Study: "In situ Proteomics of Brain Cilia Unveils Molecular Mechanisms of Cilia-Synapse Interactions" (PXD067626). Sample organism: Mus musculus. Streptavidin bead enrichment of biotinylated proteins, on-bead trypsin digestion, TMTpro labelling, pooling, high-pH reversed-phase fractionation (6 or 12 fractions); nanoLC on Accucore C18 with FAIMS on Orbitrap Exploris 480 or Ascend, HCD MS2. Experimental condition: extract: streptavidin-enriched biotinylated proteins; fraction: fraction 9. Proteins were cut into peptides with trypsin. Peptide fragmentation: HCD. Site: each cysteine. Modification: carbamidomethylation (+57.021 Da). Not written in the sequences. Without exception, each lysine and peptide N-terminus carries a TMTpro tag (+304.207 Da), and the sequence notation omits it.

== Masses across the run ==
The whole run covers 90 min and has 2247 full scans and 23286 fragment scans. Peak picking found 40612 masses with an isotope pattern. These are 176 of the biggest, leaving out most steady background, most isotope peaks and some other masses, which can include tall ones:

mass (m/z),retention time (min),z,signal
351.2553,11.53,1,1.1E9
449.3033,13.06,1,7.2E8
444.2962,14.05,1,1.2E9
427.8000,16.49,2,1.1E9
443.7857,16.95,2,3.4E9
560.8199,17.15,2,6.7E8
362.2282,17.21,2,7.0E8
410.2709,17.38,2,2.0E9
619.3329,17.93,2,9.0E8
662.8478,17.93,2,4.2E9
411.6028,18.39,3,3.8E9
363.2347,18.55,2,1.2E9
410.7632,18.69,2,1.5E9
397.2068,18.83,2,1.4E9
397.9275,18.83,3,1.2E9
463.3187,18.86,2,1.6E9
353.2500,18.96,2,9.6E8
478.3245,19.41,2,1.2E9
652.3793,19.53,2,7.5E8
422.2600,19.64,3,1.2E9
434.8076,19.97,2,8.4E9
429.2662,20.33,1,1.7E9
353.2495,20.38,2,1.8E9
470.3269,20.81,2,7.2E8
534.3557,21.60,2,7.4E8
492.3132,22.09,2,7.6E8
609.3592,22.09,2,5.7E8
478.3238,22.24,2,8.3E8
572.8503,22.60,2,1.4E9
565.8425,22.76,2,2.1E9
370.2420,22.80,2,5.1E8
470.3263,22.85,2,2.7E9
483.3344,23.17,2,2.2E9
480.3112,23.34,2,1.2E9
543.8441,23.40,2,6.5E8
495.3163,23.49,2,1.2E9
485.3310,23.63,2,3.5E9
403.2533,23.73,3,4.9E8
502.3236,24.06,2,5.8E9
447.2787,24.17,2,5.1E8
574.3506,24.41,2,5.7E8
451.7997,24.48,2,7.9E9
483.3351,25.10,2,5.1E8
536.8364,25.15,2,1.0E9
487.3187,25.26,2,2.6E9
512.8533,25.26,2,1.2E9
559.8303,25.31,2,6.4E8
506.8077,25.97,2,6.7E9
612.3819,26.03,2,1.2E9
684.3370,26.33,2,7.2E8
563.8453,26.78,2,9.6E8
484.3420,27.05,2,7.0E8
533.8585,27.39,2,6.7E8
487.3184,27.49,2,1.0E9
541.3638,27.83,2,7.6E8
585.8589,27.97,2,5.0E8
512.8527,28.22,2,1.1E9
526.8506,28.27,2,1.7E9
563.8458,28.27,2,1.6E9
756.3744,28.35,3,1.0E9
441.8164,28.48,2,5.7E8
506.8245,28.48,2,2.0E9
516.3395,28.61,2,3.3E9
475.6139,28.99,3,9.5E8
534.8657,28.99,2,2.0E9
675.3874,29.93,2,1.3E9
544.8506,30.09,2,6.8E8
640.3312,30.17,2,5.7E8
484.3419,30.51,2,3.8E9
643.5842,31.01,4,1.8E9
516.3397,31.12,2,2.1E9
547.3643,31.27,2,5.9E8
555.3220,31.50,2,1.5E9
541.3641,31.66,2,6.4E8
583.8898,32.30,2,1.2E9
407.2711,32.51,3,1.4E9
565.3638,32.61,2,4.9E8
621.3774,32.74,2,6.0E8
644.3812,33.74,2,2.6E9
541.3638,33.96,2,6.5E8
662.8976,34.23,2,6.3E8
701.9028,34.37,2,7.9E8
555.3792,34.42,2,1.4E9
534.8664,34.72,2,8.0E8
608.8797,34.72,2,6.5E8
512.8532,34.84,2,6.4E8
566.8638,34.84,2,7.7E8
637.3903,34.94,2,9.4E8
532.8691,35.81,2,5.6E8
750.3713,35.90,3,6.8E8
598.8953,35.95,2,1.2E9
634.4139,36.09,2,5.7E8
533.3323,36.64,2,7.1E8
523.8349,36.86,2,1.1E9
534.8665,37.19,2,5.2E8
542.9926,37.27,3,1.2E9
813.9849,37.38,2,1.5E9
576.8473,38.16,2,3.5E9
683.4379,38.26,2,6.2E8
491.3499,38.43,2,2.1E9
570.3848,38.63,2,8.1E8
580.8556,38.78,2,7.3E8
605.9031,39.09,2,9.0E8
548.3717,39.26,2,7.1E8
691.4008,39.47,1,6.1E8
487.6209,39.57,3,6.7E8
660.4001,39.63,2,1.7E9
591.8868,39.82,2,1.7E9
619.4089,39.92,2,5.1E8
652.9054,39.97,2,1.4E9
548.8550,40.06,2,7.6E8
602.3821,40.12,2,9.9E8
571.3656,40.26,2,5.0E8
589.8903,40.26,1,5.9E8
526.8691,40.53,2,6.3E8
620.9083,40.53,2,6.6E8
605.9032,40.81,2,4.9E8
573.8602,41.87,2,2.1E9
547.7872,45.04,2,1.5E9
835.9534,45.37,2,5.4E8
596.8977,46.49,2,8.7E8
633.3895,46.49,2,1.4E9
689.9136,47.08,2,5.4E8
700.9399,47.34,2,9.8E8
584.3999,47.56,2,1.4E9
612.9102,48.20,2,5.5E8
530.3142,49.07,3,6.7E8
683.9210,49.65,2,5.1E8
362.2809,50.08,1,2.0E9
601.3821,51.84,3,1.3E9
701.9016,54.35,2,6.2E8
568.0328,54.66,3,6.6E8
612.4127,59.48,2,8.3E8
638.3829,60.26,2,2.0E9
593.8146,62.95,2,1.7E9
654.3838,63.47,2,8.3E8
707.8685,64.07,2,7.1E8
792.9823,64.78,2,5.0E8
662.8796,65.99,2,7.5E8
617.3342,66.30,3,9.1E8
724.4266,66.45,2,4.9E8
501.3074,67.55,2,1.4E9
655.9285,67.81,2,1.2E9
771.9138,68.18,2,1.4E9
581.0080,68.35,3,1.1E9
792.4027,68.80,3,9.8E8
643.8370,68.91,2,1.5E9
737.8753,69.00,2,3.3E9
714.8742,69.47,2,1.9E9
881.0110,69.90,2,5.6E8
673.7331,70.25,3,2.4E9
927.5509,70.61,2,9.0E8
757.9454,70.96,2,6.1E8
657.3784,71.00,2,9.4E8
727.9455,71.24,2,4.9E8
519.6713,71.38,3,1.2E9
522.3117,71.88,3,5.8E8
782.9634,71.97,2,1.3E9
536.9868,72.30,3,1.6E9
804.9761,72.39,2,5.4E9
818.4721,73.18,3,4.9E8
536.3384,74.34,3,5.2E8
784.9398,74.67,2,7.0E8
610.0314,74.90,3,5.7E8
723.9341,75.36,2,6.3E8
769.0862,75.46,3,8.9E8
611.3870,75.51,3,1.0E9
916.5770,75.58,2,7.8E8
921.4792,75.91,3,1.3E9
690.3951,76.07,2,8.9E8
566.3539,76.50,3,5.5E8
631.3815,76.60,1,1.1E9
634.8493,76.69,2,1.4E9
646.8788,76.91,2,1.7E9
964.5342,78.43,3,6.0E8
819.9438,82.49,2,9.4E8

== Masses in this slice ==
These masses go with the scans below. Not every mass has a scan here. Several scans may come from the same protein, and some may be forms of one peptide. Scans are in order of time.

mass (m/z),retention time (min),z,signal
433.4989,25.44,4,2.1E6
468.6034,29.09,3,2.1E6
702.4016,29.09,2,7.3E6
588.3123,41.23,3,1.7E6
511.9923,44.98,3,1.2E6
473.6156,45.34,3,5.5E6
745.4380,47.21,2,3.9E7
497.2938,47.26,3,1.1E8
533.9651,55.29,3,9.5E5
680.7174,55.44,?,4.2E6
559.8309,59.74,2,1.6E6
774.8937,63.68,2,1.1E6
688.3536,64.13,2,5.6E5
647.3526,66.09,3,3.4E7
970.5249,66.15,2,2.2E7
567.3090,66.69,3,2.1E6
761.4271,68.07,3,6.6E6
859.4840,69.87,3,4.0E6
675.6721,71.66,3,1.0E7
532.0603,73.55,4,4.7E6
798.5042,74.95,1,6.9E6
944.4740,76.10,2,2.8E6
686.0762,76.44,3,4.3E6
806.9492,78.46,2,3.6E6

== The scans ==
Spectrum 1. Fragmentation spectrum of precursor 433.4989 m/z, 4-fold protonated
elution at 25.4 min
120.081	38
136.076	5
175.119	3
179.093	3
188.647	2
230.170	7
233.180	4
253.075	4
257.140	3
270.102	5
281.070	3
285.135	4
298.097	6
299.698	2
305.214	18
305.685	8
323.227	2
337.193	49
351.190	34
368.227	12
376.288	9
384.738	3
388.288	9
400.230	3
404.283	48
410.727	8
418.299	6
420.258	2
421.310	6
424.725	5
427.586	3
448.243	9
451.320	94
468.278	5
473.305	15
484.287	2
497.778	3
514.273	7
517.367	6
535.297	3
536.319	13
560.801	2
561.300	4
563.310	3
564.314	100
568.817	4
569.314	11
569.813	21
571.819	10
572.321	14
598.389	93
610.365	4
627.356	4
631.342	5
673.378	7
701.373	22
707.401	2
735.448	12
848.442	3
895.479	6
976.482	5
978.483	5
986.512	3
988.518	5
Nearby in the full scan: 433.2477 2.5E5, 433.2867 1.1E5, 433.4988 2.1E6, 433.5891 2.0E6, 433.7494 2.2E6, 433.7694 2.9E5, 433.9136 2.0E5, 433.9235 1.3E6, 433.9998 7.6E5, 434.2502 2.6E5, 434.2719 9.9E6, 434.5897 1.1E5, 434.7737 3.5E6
Peak labels: y1 +R 175.12, y4 +GPA 400.23, y5 +N 514.27, y6 +L 627.36, b1 +L 418.30, b2 +V 517.37, b4++ +HN 384.74, b5++ +A 420.26, b7++ +AG 484.29, cleaved tag 305.21
Putative IDs: {"LVHNAAGHLNGPAR": "90%"}

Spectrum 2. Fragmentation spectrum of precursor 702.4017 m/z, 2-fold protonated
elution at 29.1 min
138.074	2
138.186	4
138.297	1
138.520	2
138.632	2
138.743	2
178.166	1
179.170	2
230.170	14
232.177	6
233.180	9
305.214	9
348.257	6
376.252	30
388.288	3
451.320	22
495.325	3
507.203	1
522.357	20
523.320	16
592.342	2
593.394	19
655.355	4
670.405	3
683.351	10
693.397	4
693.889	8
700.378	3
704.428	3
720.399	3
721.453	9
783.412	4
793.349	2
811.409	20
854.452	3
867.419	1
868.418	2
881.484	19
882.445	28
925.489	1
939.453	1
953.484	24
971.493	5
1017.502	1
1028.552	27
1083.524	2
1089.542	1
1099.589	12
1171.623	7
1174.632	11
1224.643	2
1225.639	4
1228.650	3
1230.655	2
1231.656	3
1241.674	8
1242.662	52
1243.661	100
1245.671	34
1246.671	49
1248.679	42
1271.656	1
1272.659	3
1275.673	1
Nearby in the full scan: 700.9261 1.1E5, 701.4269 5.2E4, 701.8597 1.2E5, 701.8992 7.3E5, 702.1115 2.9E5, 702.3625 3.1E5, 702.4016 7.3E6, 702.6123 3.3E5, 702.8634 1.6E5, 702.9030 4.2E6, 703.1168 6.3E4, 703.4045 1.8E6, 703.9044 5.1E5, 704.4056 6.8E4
Peak labels: y1 +K 451.32, y2 +A 522.36, y3 +A 593.39, y4 +Q 721.45, y5 +C 881.48, y6 +F 1028.55, b1 +A 376.25, b2 +F 523.32, b3 +C 683.35, b4 +Q 811.41, b5 +A 882.45, b6 +A 953.48, y4-NH3 704.43, a1 348.26, a2 495.33, a3 655.36, a4 783.41, a5 854.45, a6 925.49, p-H2O++ 693.40, p-NH3++ 693.89, internal FCQA 507.20, cleaved tag 305.21
Putative IDs: {"AFCQAAK": "99%"}

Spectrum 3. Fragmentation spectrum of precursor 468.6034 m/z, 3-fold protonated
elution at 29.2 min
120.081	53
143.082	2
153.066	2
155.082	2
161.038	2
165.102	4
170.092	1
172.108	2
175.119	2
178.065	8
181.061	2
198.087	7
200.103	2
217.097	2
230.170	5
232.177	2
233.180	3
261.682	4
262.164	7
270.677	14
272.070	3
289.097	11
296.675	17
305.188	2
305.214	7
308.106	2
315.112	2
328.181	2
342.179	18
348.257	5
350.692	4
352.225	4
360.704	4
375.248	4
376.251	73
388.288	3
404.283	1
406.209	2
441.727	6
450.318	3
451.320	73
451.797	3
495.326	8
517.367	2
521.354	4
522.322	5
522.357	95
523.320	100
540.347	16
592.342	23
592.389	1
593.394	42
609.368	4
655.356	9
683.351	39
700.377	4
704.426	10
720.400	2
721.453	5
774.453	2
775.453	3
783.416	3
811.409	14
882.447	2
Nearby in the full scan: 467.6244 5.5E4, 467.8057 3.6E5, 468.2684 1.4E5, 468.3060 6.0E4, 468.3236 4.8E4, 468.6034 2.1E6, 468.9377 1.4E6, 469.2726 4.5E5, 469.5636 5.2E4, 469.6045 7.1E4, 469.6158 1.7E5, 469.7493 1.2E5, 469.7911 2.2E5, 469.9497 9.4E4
The same neutral mass as scan 2, in a different charge state and at about the same time. Shared peaks include that scan's b2, b3, b4, b5, y1, y2, y3 and y4.
Peak labels: y1 +K 451.32, y2 +A 522.36, y2++ 261.68, y3 +A 593.39, y4 +Q 721.45, b1 +A 376.25, b2 +F 523.32, b3 +C 683.35, b4 +Q 811.41, b5 +A 882.45, y4-NH3 704.43, a1 348.26, a2 495.33, a3 655.36, a4 783.42, internal AA 143.08, internal QA-CO 172.11, internal QA 200.10, internal CQ 289.10, internal FC 308.11, immonium F 120.08, cleaved tag 305.21
Putative IDs: {"AFCQAAK": "99%"}

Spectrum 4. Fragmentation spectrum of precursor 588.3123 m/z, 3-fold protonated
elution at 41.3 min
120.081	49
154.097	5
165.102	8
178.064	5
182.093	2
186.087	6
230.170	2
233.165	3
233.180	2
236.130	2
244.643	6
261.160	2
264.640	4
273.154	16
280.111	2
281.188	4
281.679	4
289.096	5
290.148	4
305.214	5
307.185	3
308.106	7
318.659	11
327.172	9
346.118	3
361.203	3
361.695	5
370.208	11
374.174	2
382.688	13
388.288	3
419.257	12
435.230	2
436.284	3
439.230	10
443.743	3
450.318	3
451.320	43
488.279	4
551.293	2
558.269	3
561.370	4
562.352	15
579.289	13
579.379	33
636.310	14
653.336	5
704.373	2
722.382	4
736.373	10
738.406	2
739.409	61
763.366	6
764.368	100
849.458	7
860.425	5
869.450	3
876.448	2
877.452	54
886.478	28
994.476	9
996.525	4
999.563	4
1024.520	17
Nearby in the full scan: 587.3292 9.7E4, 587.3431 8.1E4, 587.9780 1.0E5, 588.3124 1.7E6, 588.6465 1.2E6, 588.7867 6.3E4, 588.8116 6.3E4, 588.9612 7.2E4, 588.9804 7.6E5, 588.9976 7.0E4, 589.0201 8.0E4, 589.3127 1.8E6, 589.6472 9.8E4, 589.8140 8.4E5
Peak labels: y1 +K 451.32, y2 +Q 579.38, y3 +C 739.41, y3++ 370.21, y4 +F 886.48, y4++ 443.74, y5 +L 999.56, b1 +N 419.26, b2 +C 579.29, b3 +G 636.31, b4 +Q 764.37, b5 +L 877.45, b6 +F 1024.52, y2-H2O 561.37, y2-NH3 562.35, y2-NH3++ 281.68, y3-NH3 722.38, y3-NH3++ 361.70, y4-NH3 869.45, y4-NH3++ 435.23, b5-NH3 860.43, a2 551.29, a4 736.37, a5 849.46, a6 996.53, internal GQ 186.09, internal LF-CO 233.17, internal LF 261.16, internal FC-CO 280.11, internal CQ 289.10, internal FC 308.11, internal CGQ 346.12, immonium F 120.08, cleaved tag 305.21
Putative IDs: {"NCGQLFCQK": "99%"}

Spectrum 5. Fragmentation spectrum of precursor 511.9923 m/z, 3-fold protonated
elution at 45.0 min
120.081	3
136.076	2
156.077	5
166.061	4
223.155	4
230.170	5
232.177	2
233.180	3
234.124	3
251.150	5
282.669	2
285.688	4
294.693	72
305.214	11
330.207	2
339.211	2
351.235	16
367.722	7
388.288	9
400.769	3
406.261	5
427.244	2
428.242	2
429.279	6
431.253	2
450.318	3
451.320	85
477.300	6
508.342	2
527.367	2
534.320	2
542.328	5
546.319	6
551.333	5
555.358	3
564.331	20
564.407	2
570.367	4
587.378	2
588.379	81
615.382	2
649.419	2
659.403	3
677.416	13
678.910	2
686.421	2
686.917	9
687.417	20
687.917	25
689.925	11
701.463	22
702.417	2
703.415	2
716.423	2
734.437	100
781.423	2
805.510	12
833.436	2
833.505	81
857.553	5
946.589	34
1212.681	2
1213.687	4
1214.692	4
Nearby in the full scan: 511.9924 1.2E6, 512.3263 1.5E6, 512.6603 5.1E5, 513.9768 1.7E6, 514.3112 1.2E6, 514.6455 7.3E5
Peak labels: y1 +K 451.32, y2 +H 588.38, y2++ 294.69, y3 +I 701.46, y3++ 351.24, y4++ +V 400.77, y5 +G 857.55, y5++ 429.28, b1 +T 406.26, b2 +A 477.30, b3 +S 564.33, b4 +L 677.42, b5 +G 734.44, b6 +V 833.51, b7 +I 946.59, b8++ +H 542.33, y2-H2O 570.37, b3-H2O 546.32, b4-H2O 659.40, b5-H2O 716.42, a4 649.42, a6 805.51, internal IH-CO 223.16, internal IH 251.15, cleaved tag 305.21
Putative IDs: {"TASLGVIHK": "99%"}

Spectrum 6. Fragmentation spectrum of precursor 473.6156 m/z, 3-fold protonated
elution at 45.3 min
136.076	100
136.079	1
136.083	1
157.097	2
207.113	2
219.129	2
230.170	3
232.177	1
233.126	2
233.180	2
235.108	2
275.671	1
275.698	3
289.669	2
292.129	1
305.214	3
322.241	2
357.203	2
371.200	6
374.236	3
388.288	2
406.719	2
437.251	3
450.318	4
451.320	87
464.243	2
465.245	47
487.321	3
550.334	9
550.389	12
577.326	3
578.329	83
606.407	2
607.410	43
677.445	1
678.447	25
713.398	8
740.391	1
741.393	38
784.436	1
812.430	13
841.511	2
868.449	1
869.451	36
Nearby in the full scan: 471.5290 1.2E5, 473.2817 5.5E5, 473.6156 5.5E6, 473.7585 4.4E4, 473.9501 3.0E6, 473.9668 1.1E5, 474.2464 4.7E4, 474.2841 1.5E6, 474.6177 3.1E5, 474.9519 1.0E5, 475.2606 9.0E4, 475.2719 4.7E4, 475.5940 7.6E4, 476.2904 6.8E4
Peak labels: y1 +K 451.32, y2 +V 550.39, y2++ 275.70, y3 +G 607.41, y4 +A 678.45, y5 +Y 841.51, b1 +C 465.25, b2 +L 578.33, b3 +Y 741.39, b4 +A 812.43, b5 +G 869.45, a1 437.25, a2 550.33, a3 713.40, a4 784.44, internal GV 157.10, internal YA-CO 207.11, internal YA 235.11, internal YAG 292.13, immonium Y 136.08, cleaved tag 305.21
Putative IDs: {"CLYAGVK": "99%"}

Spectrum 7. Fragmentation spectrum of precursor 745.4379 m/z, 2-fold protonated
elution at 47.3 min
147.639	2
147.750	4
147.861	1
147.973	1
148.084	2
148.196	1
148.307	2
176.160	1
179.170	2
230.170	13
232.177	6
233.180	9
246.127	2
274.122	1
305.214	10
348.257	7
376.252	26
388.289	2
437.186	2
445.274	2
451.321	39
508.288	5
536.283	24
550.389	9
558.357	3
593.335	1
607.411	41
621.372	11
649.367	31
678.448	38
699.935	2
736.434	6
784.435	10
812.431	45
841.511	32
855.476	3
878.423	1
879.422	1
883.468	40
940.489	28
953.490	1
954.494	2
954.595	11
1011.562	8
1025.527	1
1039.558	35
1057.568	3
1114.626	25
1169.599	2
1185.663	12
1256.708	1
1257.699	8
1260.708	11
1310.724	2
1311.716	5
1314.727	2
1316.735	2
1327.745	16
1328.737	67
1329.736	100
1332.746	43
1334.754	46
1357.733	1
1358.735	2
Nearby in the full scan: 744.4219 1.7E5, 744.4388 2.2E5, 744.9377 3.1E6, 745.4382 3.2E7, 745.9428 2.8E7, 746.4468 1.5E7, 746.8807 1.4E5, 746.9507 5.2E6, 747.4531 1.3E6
Compared with scan 6, this peptide measures about 71.04 Da heavier. Shared peaks include scan 6's y1, y2, y3, y4 and y5. Moved by the same mass: scan 6's b1 to 536.28 (b2 here), b2 to 649.37 (b3 here), b3 to 812.43 (b4 here), b4 to 883.47 (b5 here), b5 to 940.49 (b6 here).
Peak labels: y1 +K 451.32, y2 +V 550.39, y3 +G 607.41, y4 +A 678.45, y5 +Y 841.51, y6 +L 954.60, y7 +C 1114.63, b1 +A 376.25, b2 +C 536.28, b3 +L 649.37, b4 +Y 812.43, b5 +A 883.47, b6 +G 940.49, b7 +V 1039.56, a1 348.26, a2 508.29, a3 621.37, a4 784.44, a5 855.48, a7 1011.56, p-H2O++ 736.43, internal CL-CO 246.13, internal CL 274.12, internal CLY 437.19, cleaved tag 305.21
Putative IDs: {"ACLYAGVK": "99%"}

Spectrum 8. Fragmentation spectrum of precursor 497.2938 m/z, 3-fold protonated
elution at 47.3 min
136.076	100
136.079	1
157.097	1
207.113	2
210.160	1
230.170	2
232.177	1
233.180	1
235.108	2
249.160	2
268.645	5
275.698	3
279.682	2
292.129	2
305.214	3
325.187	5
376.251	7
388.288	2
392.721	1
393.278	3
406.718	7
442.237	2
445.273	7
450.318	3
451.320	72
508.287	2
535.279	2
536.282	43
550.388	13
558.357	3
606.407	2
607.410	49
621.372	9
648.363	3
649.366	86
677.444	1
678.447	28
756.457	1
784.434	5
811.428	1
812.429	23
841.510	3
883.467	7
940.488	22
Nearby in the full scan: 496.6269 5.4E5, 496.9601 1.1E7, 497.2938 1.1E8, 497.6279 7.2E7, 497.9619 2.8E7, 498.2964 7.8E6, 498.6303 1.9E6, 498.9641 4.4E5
Same neutral mass as scan 7, at another charge and at about the same time. Recurring here: scan 7's b4, b5, b6, y1, y2, y3, y4 and y5.
Peak labels: y1 +K 451.32, y2 +V 550.39, y2++ 275.70, y3 +G 607.41, y4 +A 678.45, y5 +Y 841.51, b1 +A 376.25, b2 +C 536.28, b3 +L 649.37, b4 +Y 812.43, b5 +A 883.47, b6 +G 940.49, a2 508.29, a3 621.37, a4 784.43, internal GV 157.10, internal YA-CO 207.11, internal YA 235.11, internal YAG 292.13, immonium Y 136.08, cleaved tag 305.21
Putative IDs: {"ACLYAGVK": "99%"}

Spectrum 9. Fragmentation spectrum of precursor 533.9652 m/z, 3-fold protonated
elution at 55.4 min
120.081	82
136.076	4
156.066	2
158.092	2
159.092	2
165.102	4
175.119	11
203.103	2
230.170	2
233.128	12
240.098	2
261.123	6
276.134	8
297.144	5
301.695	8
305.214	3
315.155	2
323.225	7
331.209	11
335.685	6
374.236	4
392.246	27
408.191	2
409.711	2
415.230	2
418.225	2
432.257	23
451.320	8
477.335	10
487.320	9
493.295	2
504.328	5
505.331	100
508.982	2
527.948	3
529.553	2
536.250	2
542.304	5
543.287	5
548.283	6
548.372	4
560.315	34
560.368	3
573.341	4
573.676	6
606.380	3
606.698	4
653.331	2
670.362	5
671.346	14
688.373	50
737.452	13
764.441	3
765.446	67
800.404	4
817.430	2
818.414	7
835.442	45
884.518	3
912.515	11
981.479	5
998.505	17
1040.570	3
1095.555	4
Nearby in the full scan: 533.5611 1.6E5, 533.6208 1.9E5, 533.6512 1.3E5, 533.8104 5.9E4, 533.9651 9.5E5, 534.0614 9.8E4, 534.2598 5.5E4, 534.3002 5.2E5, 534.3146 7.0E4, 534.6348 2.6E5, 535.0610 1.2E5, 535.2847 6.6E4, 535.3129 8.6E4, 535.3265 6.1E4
Peak labels: y1 +R 175.12, y3 +GV 331.21, y4 +T 432.26, y5 +Q 560.32, y6 +Q 688.37, y7 +F 835.44, y7++ 418.23, y8 +Y 998.51, y9 +P 1095.56, y9++ 548.28, b1 +S 392.25, b2 +I 505.33, b4 +PY 765.45, b5 +F 912.52, b6 +Q 1040.57, y1-NH3 158.09, y4-NH3 415.23, y5-H2O 542.30, y5-NH3 543.29, y6-H2O 670.36, y6-NH3 671.35, y6-H2O++ 335.69, y7-H2O 817.43, y7-NH3 818.41, y7-NH3++ 409.71, y8-NH3 981.48, b2-H2O 487.32, a2 477.34, a4 737.45, a5 884.52, internal PY-CO 233.13, internal PY 261.12, internal FQ 276.13, internal PYF 408.19, internal PYFQ 536.25, immonium F 120.08, immonium Y 136.08, cleaved tag 305.21
Putative IDs: {"SIPYFQQTGVR": "99%"}

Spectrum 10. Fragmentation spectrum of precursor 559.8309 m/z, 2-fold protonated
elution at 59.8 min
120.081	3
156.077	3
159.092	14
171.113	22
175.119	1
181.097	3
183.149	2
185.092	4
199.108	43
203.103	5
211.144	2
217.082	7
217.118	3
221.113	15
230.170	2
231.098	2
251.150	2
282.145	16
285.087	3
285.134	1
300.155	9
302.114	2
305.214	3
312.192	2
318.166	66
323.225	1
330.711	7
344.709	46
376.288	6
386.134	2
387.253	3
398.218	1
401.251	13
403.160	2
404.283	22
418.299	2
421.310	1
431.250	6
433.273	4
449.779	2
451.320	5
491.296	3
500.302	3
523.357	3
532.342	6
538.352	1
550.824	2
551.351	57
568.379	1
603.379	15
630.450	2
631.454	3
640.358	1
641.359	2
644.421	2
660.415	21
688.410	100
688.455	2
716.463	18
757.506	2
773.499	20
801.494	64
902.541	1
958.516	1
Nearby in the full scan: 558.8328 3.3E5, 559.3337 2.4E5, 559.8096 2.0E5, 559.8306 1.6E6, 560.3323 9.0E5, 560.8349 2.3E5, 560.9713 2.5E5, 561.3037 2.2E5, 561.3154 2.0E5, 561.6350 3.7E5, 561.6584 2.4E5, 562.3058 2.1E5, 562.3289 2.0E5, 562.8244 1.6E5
Peak labels: y2 +TT 221.11, y3 +P 318.17, y4 +L 431.25, b1 +V 404.28, b2 +F 551.35, b3 +H 688.41, b4 +L 801.49, b4++ 401.25, b5++ +P 449.78, b6++ +T 500.30, y2-H2O 203.10, y3-H2O 300.16, b6-H2O++ 491.30, a1 376.29, a2 523.36, a3 660.42, a4 773.50, p-H2O++ 550.82, internal PT-CO 171.11, internal PT-H2O 181.10, internal LP-CO 183.15, internal PT 199.11, internal LP 211.14, internal HL 251.15, internal FH 285.13, internal LPT 312.19, internal FHL 398.22, immonium F 120.08, cleaved tag 305.21
Putative IDs: {"VFHLPTT": "99%"}

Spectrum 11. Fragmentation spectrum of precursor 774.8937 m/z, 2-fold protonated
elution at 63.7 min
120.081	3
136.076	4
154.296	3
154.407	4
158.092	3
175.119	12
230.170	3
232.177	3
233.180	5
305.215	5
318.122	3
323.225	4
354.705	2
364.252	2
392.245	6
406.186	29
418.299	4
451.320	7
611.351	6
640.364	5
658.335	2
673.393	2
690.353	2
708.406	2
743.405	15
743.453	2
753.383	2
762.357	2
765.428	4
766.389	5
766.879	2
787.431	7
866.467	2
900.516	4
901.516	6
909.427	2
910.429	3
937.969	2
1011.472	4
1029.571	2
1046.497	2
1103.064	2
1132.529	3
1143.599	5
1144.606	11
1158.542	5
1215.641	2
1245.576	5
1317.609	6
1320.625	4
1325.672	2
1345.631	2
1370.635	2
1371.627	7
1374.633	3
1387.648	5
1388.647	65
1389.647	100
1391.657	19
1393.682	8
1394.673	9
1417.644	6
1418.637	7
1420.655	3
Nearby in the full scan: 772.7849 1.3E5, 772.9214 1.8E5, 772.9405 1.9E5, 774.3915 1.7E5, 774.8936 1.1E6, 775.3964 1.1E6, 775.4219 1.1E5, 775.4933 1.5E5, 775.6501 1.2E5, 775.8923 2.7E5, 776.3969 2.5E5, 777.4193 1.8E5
Peak labels: y1 +R 175.12, y3 +AC 406.19, y6 +LQD 762.36, y7 +F 909.43, b1 +S 392.25, b3 +FT 640.36, b4 +F 787.43, b5 +L 900.52, b7 +QD 1143.60, y1-NH3 158.09, y2-NH3 318.12, a1 364.25, immonium F 120.08, cleaved tag 305.22
Putative IDs: {"SFTFLQDACR": "99%"}

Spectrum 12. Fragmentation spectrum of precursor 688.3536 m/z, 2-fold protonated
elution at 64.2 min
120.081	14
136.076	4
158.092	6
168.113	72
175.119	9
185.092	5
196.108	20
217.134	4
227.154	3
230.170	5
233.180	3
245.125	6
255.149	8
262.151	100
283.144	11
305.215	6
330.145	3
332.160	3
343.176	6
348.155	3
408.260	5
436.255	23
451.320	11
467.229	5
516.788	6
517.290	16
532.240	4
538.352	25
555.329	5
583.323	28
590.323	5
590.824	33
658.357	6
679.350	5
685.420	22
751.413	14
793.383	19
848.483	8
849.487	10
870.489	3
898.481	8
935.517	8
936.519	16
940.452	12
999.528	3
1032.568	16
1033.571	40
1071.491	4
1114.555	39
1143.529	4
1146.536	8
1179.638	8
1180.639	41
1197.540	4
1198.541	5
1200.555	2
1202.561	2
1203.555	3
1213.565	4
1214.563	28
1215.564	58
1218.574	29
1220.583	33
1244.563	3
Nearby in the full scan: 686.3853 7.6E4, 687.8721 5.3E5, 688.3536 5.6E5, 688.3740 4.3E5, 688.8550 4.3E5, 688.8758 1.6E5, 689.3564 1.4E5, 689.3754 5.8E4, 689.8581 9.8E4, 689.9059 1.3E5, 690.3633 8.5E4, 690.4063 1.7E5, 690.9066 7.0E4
Peak labels: y1 +R 175.12, y2 +S 262.15, y7 793.38, y8 +F 940.45, b1 +M 436.26, b2 +F 583.32, b4 +PA 751.41, b5 +F 898.48, b6 +T 999.53, b7 +D 1114.56, y1-NH3 158.09, y2-NH3 245.13, a1 408.26, a2 555.33, a5 870.49, p-H2O++ 679.35, internal PAFTD 532.24, immonium F 120.08, cleaved tag 305.22
Putative IDs: {"MFPAFTDSR": "99%"}

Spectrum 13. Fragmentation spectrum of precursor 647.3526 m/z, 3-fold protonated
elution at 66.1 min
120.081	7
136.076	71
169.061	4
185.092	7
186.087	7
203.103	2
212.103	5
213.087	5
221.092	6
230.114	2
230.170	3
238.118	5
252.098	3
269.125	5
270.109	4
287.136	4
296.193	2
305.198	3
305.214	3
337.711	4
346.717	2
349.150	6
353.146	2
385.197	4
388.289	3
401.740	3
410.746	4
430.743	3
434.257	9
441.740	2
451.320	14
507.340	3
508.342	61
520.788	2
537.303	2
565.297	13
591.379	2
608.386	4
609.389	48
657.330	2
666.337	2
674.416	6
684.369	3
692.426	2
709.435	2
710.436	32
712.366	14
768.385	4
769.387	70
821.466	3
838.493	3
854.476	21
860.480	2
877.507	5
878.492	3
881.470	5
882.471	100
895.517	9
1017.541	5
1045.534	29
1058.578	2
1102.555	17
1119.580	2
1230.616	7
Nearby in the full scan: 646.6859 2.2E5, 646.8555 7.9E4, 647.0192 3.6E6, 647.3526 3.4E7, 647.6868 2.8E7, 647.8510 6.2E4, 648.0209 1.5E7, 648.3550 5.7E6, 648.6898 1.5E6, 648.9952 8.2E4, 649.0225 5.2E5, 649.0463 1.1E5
Peak labels: y1 +K 451.32, y2 +G 508.34, y3 +T 609.39, y3++ 305.20, y4 +T 710.44, y5 +Q 838.49, y6 +G 895.52, y7 +Y 1058.58, b1 +E 434.26, b2 +M 565.30, b3 +F 712.37, b4 +G 769.39, b5 +L 882.47, b6 +Y 1045.53, b7 +G 1102.56, b8 +Q 1230.62, y3-H2O 591.38, y3-H2O++ 296.19, y4-H2O 692.43, y4-H2O++ 346.72, y5-NH3 821.47, y5-H2O++ 410.75, y6-H2O 877.51, y6-NH3 878.49, y7-H2O++ 520.79, a2 537.30, a3 684.37, a5 854.48, a6 1017.54, internal TT-H2O 185.09, internal GQ 186.09, internal TT 203.10, internal QT-H2O 212.10, internal YG 221.09, internal QT 230.11, internal GQT-H2O 269.13, internal GQT 287.14, internal YGQ 349.15, immonium F 120.08, immonium Y 136.08, cleaved tag 305.21
Putative IDs: {"EMFGLYGQTTGK": "99%"}

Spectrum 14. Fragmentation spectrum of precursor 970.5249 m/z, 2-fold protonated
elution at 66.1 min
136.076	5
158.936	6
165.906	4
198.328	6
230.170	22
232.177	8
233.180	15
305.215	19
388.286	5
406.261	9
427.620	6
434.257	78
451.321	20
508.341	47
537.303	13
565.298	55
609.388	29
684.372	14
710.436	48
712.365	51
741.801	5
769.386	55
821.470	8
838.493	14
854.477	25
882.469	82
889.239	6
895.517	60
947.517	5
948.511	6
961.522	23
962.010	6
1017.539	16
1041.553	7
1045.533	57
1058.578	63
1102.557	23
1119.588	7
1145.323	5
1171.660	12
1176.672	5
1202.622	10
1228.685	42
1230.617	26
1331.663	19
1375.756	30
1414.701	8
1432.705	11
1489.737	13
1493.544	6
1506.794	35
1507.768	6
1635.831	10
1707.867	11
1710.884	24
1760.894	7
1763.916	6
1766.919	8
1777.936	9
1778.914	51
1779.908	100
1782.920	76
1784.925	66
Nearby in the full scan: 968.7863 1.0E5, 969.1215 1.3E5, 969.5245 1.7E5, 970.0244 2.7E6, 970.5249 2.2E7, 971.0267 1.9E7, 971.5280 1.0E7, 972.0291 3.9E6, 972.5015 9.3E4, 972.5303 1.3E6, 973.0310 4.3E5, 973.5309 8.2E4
Same neutral mass as scan 13, in a different charge state and at about the same time. Recurring here: scan 13's b8, y1, y2, y3, y4, y5, y6 and y7.
Peak labels: y1 +K 451.32, y2 +G 508.34, y3 +T 609.39, y4 +T 710.44, y5 +Q 838.49, y6 +G 895.52, y7 +Y 1058.58, y8 +L 1171.66, y9 +G 1228.69, y10 +F 1375.76, y11 +M 1506.79, b1 +E 434.26, b2 +M 565.30, b3 +F 712.37, b4 +G 769.39, b5 +L 882.47, b6 +Y 1045.53, b7 +G 1102.56, b8 +Q 1230.62, b9 +T 1331.66, b10 +T 1432.71, b11 +G 1489.74, y5-NH3 821.47, y7-NH3 1041.55, b10-H2O 1414.70, a1 406.26, a2 537.30, a3 684.37, a5 854.48, a6 1017.54, a8 1202.62, p-H2O++ 961.52, p-NH3++ 962.01, immonium Y 136.08, cleaved tag 305.22
Putative IDs: {"EMFGLYGQTTGK": "99%"}

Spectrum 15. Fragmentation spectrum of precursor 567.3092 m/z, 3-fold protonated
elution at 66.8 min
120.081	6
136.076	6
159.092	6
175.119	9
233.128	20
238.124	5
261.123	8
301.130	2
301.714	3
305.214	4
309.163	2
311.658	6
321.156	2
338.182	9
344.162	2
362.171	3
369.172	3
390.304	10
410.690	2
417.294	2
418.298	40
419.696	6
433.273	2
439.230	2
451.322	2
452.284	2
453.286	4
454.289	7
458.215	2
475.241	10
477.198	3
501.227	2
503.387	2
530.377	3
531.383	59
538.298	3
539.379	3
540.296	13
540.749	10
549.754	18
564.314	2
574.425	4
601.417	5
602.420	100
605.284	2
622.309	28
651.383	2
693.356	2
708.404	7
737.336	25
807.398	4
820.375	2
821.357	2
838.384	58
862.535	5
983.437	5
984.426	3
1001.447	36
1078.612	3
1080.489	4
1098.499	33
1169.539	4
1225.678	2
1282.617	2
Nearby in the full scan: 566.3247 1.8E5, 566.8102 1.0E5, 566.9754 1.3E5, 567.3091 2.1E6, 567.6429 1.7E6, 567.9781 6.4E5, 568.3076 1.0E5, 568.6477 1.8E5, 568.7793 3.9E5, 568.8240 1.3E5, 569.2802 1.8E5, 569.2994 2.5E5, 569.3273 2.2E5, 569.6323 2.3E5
Peak labels: y1 +R 175.12, y2 +Y 338.18, y3 +H 475.24, y3++ 238.12, y4 +F 622.31, y4++ 311.66, y5 +D 737.34, y5++ 369.17, y6 +T 838.38, y6++ 419.70, y7 +Y 1001.45, y7++ 501.23, y8 +P 1098.50, y8++ 549.75, y9 +A 1169.54, y10 +L 1282.62, b1 +I 418.30, b2 +L 531.38, b3 +A 602.42, b5 +PY 862.54, b7 +TD 1078.61, b8 +F 1225.68, y2-NH3 321.16, y3-NH3 458.22, y4-NH3 605.28, y6-H2O 820.38, y6-NH3 821.36, y6-H2O++ 410.69, y7-H2O 983.44, y7-NH3 984.43, y8-H2O 1080.49, y8-H2O++ 540.75, a1 390.30, a2 503.39, a3 574.43, internal PY-CO 233.13, internal PY 261.12, internal HY 301.13, internal PYT-H2O 344.16, internal PYT 362.17, internal PYTD 477.20, immonium F 120.08, immonium Y 136.08, cleaved tag 305.21
Putative IDs: {"ILAPYTDFHYR": "99%"}

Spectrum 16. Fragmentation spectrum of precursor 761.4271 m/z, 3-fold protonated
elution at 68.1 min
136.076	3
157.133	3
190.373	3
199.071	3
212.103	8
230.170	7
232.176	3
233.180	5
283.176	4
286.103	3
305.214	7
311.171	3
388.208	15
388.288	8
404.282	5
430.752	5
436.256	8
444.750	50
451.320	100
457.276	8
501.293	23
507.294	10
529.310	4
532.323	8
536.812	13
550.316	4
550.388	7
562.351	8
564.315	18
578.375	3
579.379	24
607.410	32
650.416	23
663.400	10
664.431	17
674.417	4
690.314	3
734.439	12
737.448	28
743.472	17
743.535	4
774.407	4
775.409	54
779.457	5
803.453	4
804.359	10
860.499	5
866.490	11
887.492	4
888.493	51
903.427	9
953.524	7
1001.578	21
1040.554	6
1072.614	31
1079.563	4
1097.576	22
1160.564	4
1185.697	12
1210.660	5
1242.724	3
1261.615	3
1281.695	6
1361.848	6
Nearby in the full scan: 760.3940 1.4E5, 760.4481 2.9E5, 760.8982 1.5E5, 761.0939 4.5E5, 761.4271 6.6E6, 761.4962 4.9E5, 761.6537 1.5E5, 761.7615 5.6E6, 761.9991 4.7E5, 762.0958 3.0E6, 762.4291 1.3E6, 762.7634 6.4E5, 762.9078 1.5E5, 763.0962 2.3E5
Peak labels: y1 +K 451.32, y2 +Q 579.38, y3 +A 650.42, y4 +S 737.45, y5 +E 866.49, y6 +S 953.52, y7 +S 1040.55, y8 +G 1097.58, y9 +I 1210.66, y10 +A 1281.70, b1 +M 436.26, b2 +A 507.29, b3 +G 564.32, b5 +PN 775.41, b6 +L 888.49, b7 +I 1001.58, b8 +A 1072.61, b9 +I 1185.70, b10 +G 1242.72, y2-NH3 562.35, y8-H2O 1079.56, a6 860.50, internal PN 212.10, cleaved tag 305.21
Putative IDs: {"MAGPNLIAIGSSESAQK": "99%"}

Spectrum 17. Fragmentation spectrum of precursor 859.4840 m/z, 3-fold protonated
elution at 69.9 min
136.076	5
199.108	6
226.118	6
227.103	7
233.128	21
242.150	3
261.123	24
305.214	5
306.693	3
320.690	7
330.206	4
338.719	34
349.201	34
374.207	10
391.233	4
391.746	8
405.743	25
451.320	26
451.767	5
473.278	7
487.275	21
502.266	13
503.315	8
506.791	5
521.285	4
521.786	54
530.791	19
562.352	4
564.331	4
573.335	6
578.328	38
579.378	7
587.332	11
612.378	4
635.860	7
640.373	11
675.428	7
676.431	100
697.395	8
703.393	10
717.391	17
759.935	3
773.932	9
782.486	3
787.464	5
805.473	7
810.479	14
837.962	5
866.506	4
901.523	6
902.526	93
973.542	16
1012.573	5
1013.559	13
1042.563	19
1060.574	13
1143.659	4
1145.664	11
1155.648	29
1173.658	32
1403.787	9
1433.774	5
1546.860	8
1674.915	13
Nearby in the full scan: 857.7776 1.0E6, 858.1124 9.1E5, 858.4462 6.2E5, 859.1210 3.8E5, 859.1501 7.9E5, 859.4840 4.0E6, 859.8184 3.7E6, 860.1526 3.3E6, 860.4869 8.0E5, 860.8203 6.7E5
Peak labels: y1 +K 451.32, y2 +Q 579.38, y3 +P 676.43, y3++ 338.72, y4 +E 805.47, y5 +P 902.53, y5++ 451.77, y7 +LQ 1143.66, y9 +PY 1403.79, b2 +PT 503.32, b3 +H 640.37, b3++ 320.69, b4 +G 697.40, b4++ 349.20, b5 +L 810.48, b5++ 405.74, b6 +Y 973.54, b6++ 487.28, b7 +S 1060.57, b7++ 530.79, b8 +L 1173.66, b8++ 587.33, b9++ +P 635.86, b10 +Y 1433.77, b10++ 717.39, b11 +L 1546.86, b11++ 773.93, b12 +Q 1674.92, b12++ 837.96, y2-NH3 562.35, y3-NH3++ 330.21, y4-H2O 787.46, y6-H2O 1012.57, y6-NH3 1013.56, y6-H2O++ 506.79, b7-H2O 1042.56, b7-H2O++ 521.79, b8-H2O 1155.65, b8-H2O++ 578.33, a3 612.38, a5 782.49, a8 1145.66, internal PE-CO 199.11, internal QP 226.12, internal PE 227.10, internal PY-CO 233.13, internal LQ 242.15, internal PY 261.12, internal LPY 374.21, internal PYLQ 502.27, immonium Y 136.08, cleaved tag 305.21
Putative IDs: {"PTHGLYSLPYLQPEPQK": "99%"}

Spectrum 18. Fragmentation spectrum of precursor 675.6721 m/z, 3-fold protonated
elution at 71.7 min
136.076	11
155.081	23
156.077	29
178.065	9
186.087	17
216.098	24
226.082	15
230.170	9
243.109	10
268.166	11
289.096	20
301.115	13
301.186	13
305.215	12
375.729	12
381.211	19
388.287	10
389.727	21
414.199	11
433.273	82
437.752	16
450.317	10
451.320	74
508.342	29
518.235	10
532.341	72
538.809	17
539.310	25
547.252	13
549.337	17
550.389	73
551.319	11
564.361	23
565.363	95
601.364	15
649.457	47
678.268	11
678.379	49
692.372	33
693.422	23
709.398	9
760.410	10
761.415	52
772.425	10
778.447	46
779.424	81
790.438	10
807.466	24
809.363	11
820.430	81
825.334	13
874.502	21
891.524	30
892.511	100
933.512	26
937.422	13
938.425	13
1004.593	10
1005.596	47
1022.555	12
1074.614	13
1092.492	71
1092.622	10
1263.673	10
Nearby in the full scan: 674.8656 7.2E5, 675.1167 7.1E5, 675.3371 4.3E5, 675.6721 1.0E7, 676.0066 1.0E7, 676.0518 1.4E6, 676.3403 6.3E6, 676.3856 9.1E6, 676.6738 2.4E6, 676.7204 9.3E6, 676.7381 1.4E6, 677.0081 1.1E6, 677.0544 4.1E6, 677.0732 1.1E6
Peak labels: y1 +H 156.08, y4 +YAQ 518.24, y5 +C 678.27, y6 +F 825.33, y7 +L 938.43, y9 +PG 1092.49, b1 +Q 433.27, b2 +V 532.34, b3 +C 692.37, b4 +Q 820.43, b5 +L 933.51, internal LPG 268.17, immonium Y 136.08, cleaved tag 305.22
Putative IDs: {"QVCQLPGLFCYAQH": "99%"}

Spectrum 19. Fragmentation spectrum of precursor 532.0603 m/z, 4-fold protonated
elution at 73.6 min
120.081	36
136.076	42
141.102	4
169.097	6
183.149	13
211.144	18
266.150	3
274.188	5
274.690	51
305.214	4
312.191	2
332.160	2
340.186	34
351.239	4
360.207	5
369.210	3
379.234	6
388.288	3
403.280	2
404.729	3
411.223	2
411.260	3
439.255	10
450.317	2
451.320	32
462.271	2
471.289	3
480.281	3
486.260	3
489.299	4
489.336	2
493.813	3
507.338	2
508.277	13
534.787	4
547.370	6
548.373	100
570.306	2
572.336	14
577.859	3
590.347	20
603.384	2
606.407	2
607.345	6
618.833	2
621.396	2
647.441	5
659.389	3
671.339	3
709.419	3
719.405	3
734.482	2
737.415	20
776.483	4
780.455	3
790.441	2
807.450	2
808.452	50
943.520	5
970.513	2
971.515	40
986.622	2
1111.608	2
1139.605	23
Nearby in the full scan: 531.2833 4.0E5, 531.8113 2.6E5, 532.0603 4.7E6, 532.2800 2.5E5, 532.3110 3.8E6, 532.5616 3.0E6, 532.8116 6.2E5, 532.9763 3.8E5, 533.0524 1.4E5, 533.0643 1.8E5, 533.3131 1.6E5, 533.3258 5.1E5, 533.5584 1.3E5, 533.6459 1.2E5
Peak labels: y1 +K 451.32, y2 +P 548.37, y2++ 274.69, y3 +V 647.44, y4 +E 776.48, y6 +PL 986.62, y6++ 493.81, y8++ +PA 577.86, y9++ +Y 659.39, b2 +PS 489.30, b3 +T 590.35, b4 +F 737.42, b5 +A 808.45, b6 +Y 971.52, b8 +PA 1139.61, b2-H2O 471.29, b3-H2O 572.34, b4-H2O 719.41, b5-H2O 790.44, a4 709.42, a5 780.46, a6 943.52, a8 1111.61, internal PA-CO 141.10, internal PA 169.10, internal PL-CO 183.15, internal PL 211.14, internal PAP 266.15, internal AYP 332.16, internal PLE 340.19, internal PAPL 379.23, internal APLE 411.22, internal PLEV 439.26, internal PAPLE 508.28, internal PAPLEV 607.35, immonium F 120.08, immonium Y 136.08, cleaved tag 305.21
Putative IDs: {"PSTFAYPAPLEVPK": "99%"}

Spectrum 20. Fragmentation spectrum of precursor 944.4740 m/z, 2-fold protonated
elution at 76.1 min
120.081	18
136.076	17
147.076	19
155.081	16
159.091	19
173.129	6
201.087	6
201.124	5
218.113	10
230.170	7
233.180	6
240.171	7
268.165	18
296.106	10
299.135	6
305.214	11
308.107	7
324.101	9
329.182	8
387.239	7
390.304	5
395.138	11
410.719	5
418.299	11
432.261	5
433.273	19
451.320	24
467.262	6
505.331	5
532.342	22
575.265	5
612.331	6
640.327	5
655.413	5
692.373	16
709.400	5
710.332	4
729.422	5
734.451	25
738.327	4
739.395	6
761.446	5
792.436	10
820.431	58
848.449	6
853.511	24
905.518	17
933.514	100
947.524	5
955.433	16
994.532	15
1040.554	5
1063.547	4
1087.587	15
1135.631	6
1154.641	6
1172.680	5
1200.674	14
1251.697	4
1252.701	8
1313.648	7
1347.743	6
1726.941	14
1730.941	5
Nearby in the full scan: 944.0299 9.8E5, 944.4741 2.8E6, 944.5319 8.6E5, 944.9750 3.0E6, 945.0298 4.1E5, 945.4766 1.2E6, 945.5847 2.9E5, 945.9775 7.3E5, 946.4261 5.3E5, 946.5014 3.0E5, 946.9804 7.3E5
Against scan 18, this peptide measures about 137.06 Da lighter. Shared peaks include scan 18's b1, b2, b3, b4 and b5. Moved by the same mass: scan 18's y9 to 955.43 (y8 here).
Peak labels: y1 +Q 147.08, y2 +A 218.11, y8 955.43, b1 +Q 433.27, b2 +V 532.34, b3 +C 692.37, b4 +Q 820.43, b5 +L 933.51, b7 +PG 1087.59, b8 +L 1200.67, b9 +F 1347.74, y2-NH3 201.09, a4 792.44, a5 905.52, a8 1172.68, internal PG 155.08, internal LPG 268.17, internal CY-CO 296.11, internal FC 308.11, internal CY 324.10, internal CYA 395.14, internal PGLFC 575.27, internal PGLFCY 738.33, immonium F 120.08, immonium Y 136.08, cleaved tag 305.21
Putative IDs: {"QVCQLPGLFCYAQ": "99%"}

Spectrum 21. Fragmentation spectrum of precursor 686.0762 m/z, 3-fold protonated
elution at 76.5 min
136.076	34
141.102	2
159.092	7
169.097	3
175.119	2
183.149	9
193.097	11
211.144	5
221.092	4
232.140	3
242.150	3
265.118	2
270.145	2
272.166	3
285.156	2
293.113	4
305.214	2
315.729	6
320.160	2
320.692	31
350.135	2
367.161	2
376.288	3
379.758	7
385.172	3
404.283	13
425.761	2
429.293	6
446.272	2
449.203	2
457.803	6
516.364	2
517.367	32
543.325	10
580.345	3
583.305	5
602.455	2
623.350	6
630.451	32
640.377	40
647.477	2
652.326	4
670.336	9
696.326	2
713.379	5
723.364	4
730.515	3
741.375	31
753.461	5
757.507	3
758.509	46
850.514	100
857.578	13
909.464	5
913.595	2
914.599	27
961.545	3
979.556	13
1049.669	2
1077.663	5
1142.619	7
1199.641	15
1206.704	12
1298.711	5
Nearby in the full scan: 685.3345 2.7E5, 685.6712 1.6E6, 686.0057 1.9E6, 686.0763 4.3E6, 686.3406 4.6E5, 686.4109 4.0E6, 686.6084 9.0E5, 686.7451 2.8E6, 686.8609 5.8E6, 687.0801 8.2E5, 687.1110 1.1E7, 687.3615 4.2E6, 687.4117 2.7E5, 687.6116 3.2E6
Peak labels: y1 +R 175.12, y2 +G 232.14, y4 +TI 446.27, y5 +P 543.33, y5++ 272.17, y6 +P 640.38, y6++ 320.69, y7 +L 753.46, y8 +P 850.51, y8++ 425.76, y9 +E 979.56, y10 +Y 1142.62, y11 +G 1199.64, y12 +V 1298.71, b1 +V 404.28, b2 +L 517.37, b3 +I 630.45, b4 +Q 758.51, b5 +V 857.58, b6 +G 914.60, b7 +Y 1077.66, b8 +E 1206.70, y6-NH3 623.35, y9-H2O 961.55, a1 376.29, a3 602.46, a4 730.52, a7 1049.67, internal PL-CO 183.15, internal GY-CO 193.10, internal PL 211.14, internal GY 221.09, internal IQ 242.15, internal YE-CO 265.12, internal QVG 285.16, internal YE 293.11, internal VGY 320.16, internal GYE 350.14, internal VGYE 449.20, immonium Y 136.08, cleaved tag 305.21
Putative IDs: {"VLIQVGYEPLPPTIGR": "99%"}

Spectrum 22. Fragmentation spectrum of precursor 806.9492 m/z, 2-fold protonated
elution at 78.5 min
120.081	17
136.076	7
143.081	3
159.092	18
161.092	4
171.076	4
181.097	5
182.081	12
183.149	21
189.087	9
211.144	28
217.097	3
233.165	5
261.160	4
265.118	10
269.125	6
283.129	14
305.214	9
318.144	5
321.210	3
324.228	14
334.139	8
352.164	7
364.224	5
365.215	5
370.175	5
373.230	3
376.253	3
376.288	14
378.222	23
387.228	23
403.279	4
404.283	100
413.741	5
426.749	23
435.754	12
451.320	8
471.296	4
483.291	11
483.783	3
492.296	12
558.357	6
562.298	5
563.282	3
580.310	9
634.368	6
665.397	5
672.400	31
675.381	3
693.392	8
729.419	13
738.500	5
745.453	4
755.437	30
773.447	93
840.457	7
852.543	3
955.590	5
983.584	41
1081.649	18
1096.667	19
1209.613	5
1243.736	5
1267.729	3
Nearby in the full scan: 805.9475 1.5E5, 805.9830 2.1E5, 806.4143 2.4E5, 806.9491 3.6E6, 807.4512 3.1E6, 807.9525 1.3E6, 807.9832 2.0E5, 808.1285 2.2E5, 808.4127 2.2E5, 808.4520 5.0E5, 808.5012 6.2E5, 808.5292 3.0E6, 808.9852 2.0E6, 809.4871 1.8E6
Peak labels: y1 +Y 182.08, y2 +T 283.13, y7 840.46, y11 1209.61, b1 +V 404.28, b3 +PG 558.36, b4 +N 672.40, b5 +T 773.45, b7 +PL 983.58, b8 +L 1096.67, b9 +F 1243.74, y2-H2O 265.12, b5-H2O 755.44, a1 376.29, a5 745.45, a7 955.59, internal ST-CO 161.09, internal ST-H2O 171.08, internal PL-CO 183.15, internal ST 189.09, internal PL 211.14, internal LF-CO 233.17, internal LF 261.16, internal PGN 269.13, internal PLL 324.23, internal PGNT 370.18, internal PLLF 471.30, internal PGNTPL 580.31, immonium F 120.08, immonium Y 136.08, cleaved tag 305.21
Putative IDs: {"VPGNTPLLFSTY": "99%"}

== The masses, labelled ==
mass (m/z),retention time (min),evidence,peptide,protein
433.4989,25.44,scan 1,LVHNAAGHLNGPAR,Wdfy3
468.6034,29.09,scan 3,AFCQAAK,Napb
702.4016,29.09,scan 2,AFCQAAK,Napb
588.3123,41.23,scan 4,NCGQLFCQK,Wdfy3
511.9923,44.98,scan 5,TASLGVIHK,Psmd1
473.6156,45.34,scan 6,CLYAGVK,Glul
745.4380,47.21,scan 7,ACLYAGVK,Glul
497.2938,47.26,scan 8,ACLYAGVK,Glul
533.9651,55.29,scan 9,SIPYFQQTGVR,Pgm1
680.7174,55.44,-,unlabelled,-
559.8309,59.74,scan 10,VFHLPTT,Ogdh
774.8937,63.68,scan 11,SFTFLQDACR,Cul9
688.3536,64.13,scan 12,MFPAFTDSR,Napb
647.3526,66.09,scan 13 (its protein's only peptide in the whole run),EMFGLYGQTTGK,Sar1b (rests on one peptide)
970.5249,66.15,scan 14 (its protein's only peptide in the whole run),EMFGLYGQTTGK,Sar1b (rests on one peptide)
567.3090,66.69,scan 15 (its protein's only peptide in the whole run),ILAPYTDFHYR,Rictor (rests on one peptide)
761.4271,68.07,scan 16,MAGPNLIAIGSSESAQK,Ddah1
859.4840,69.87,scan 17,PTHGLYSLPYLQPEPQK,Cul9
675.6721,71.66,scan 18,QVCQLPGLFCYAQH,Mtch2
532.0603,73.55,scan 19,PSTFAYPAPLEVPK,Psmd1
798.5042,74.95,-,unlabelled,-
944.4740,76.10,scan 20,QVCQLPGLFCYAQ,Mtch2
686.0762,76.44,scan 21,VLIQVGYEPLPPTIGR,Mtch2
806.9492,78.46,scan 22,VPGNTPLLFSTY,Cyp46a1

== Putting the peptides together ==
- Scans 1 and 4: 2 peptides of WD repeat and FYVE domain-containing protein 3 (Wdfy3, Q6VNB8). These scans cover residues 1368-1381 and 3460-3468 of its 3508 residues.
- Scans 2, 3 and 12: 2 peptides of Beta-soluble NSF attachment protein (Napb, P28663). These scans cover residues 64-70 and 231-239 of its 298 residues.
- Scans 5 and 19: 2 peptides of 26S proteasome non-ATPase regulatory subunit 1 (Psmd1, Q3TXS7). These scans cover residues 405-413 and 808-821 of its 953 residues.
- Scans 6, 7 and 8: 2 peptides of Glutamine synthetase (Glul, P15105). These scans cover residues 182-189 of its 373 residues.
- Scans 11 and 17: 2 peptides of Cullin-9 (Cul9, Q80TT8). These scans cover residues 472-488 and 2332-2341 of its 2530 residues.
- Scans 18, 20 and 21: 3 peptides of Mitochondrial carrier homolog 2 (Mtch2, Q791V5). These scans cover residues 26-41 and 47-60 of its 303 residues.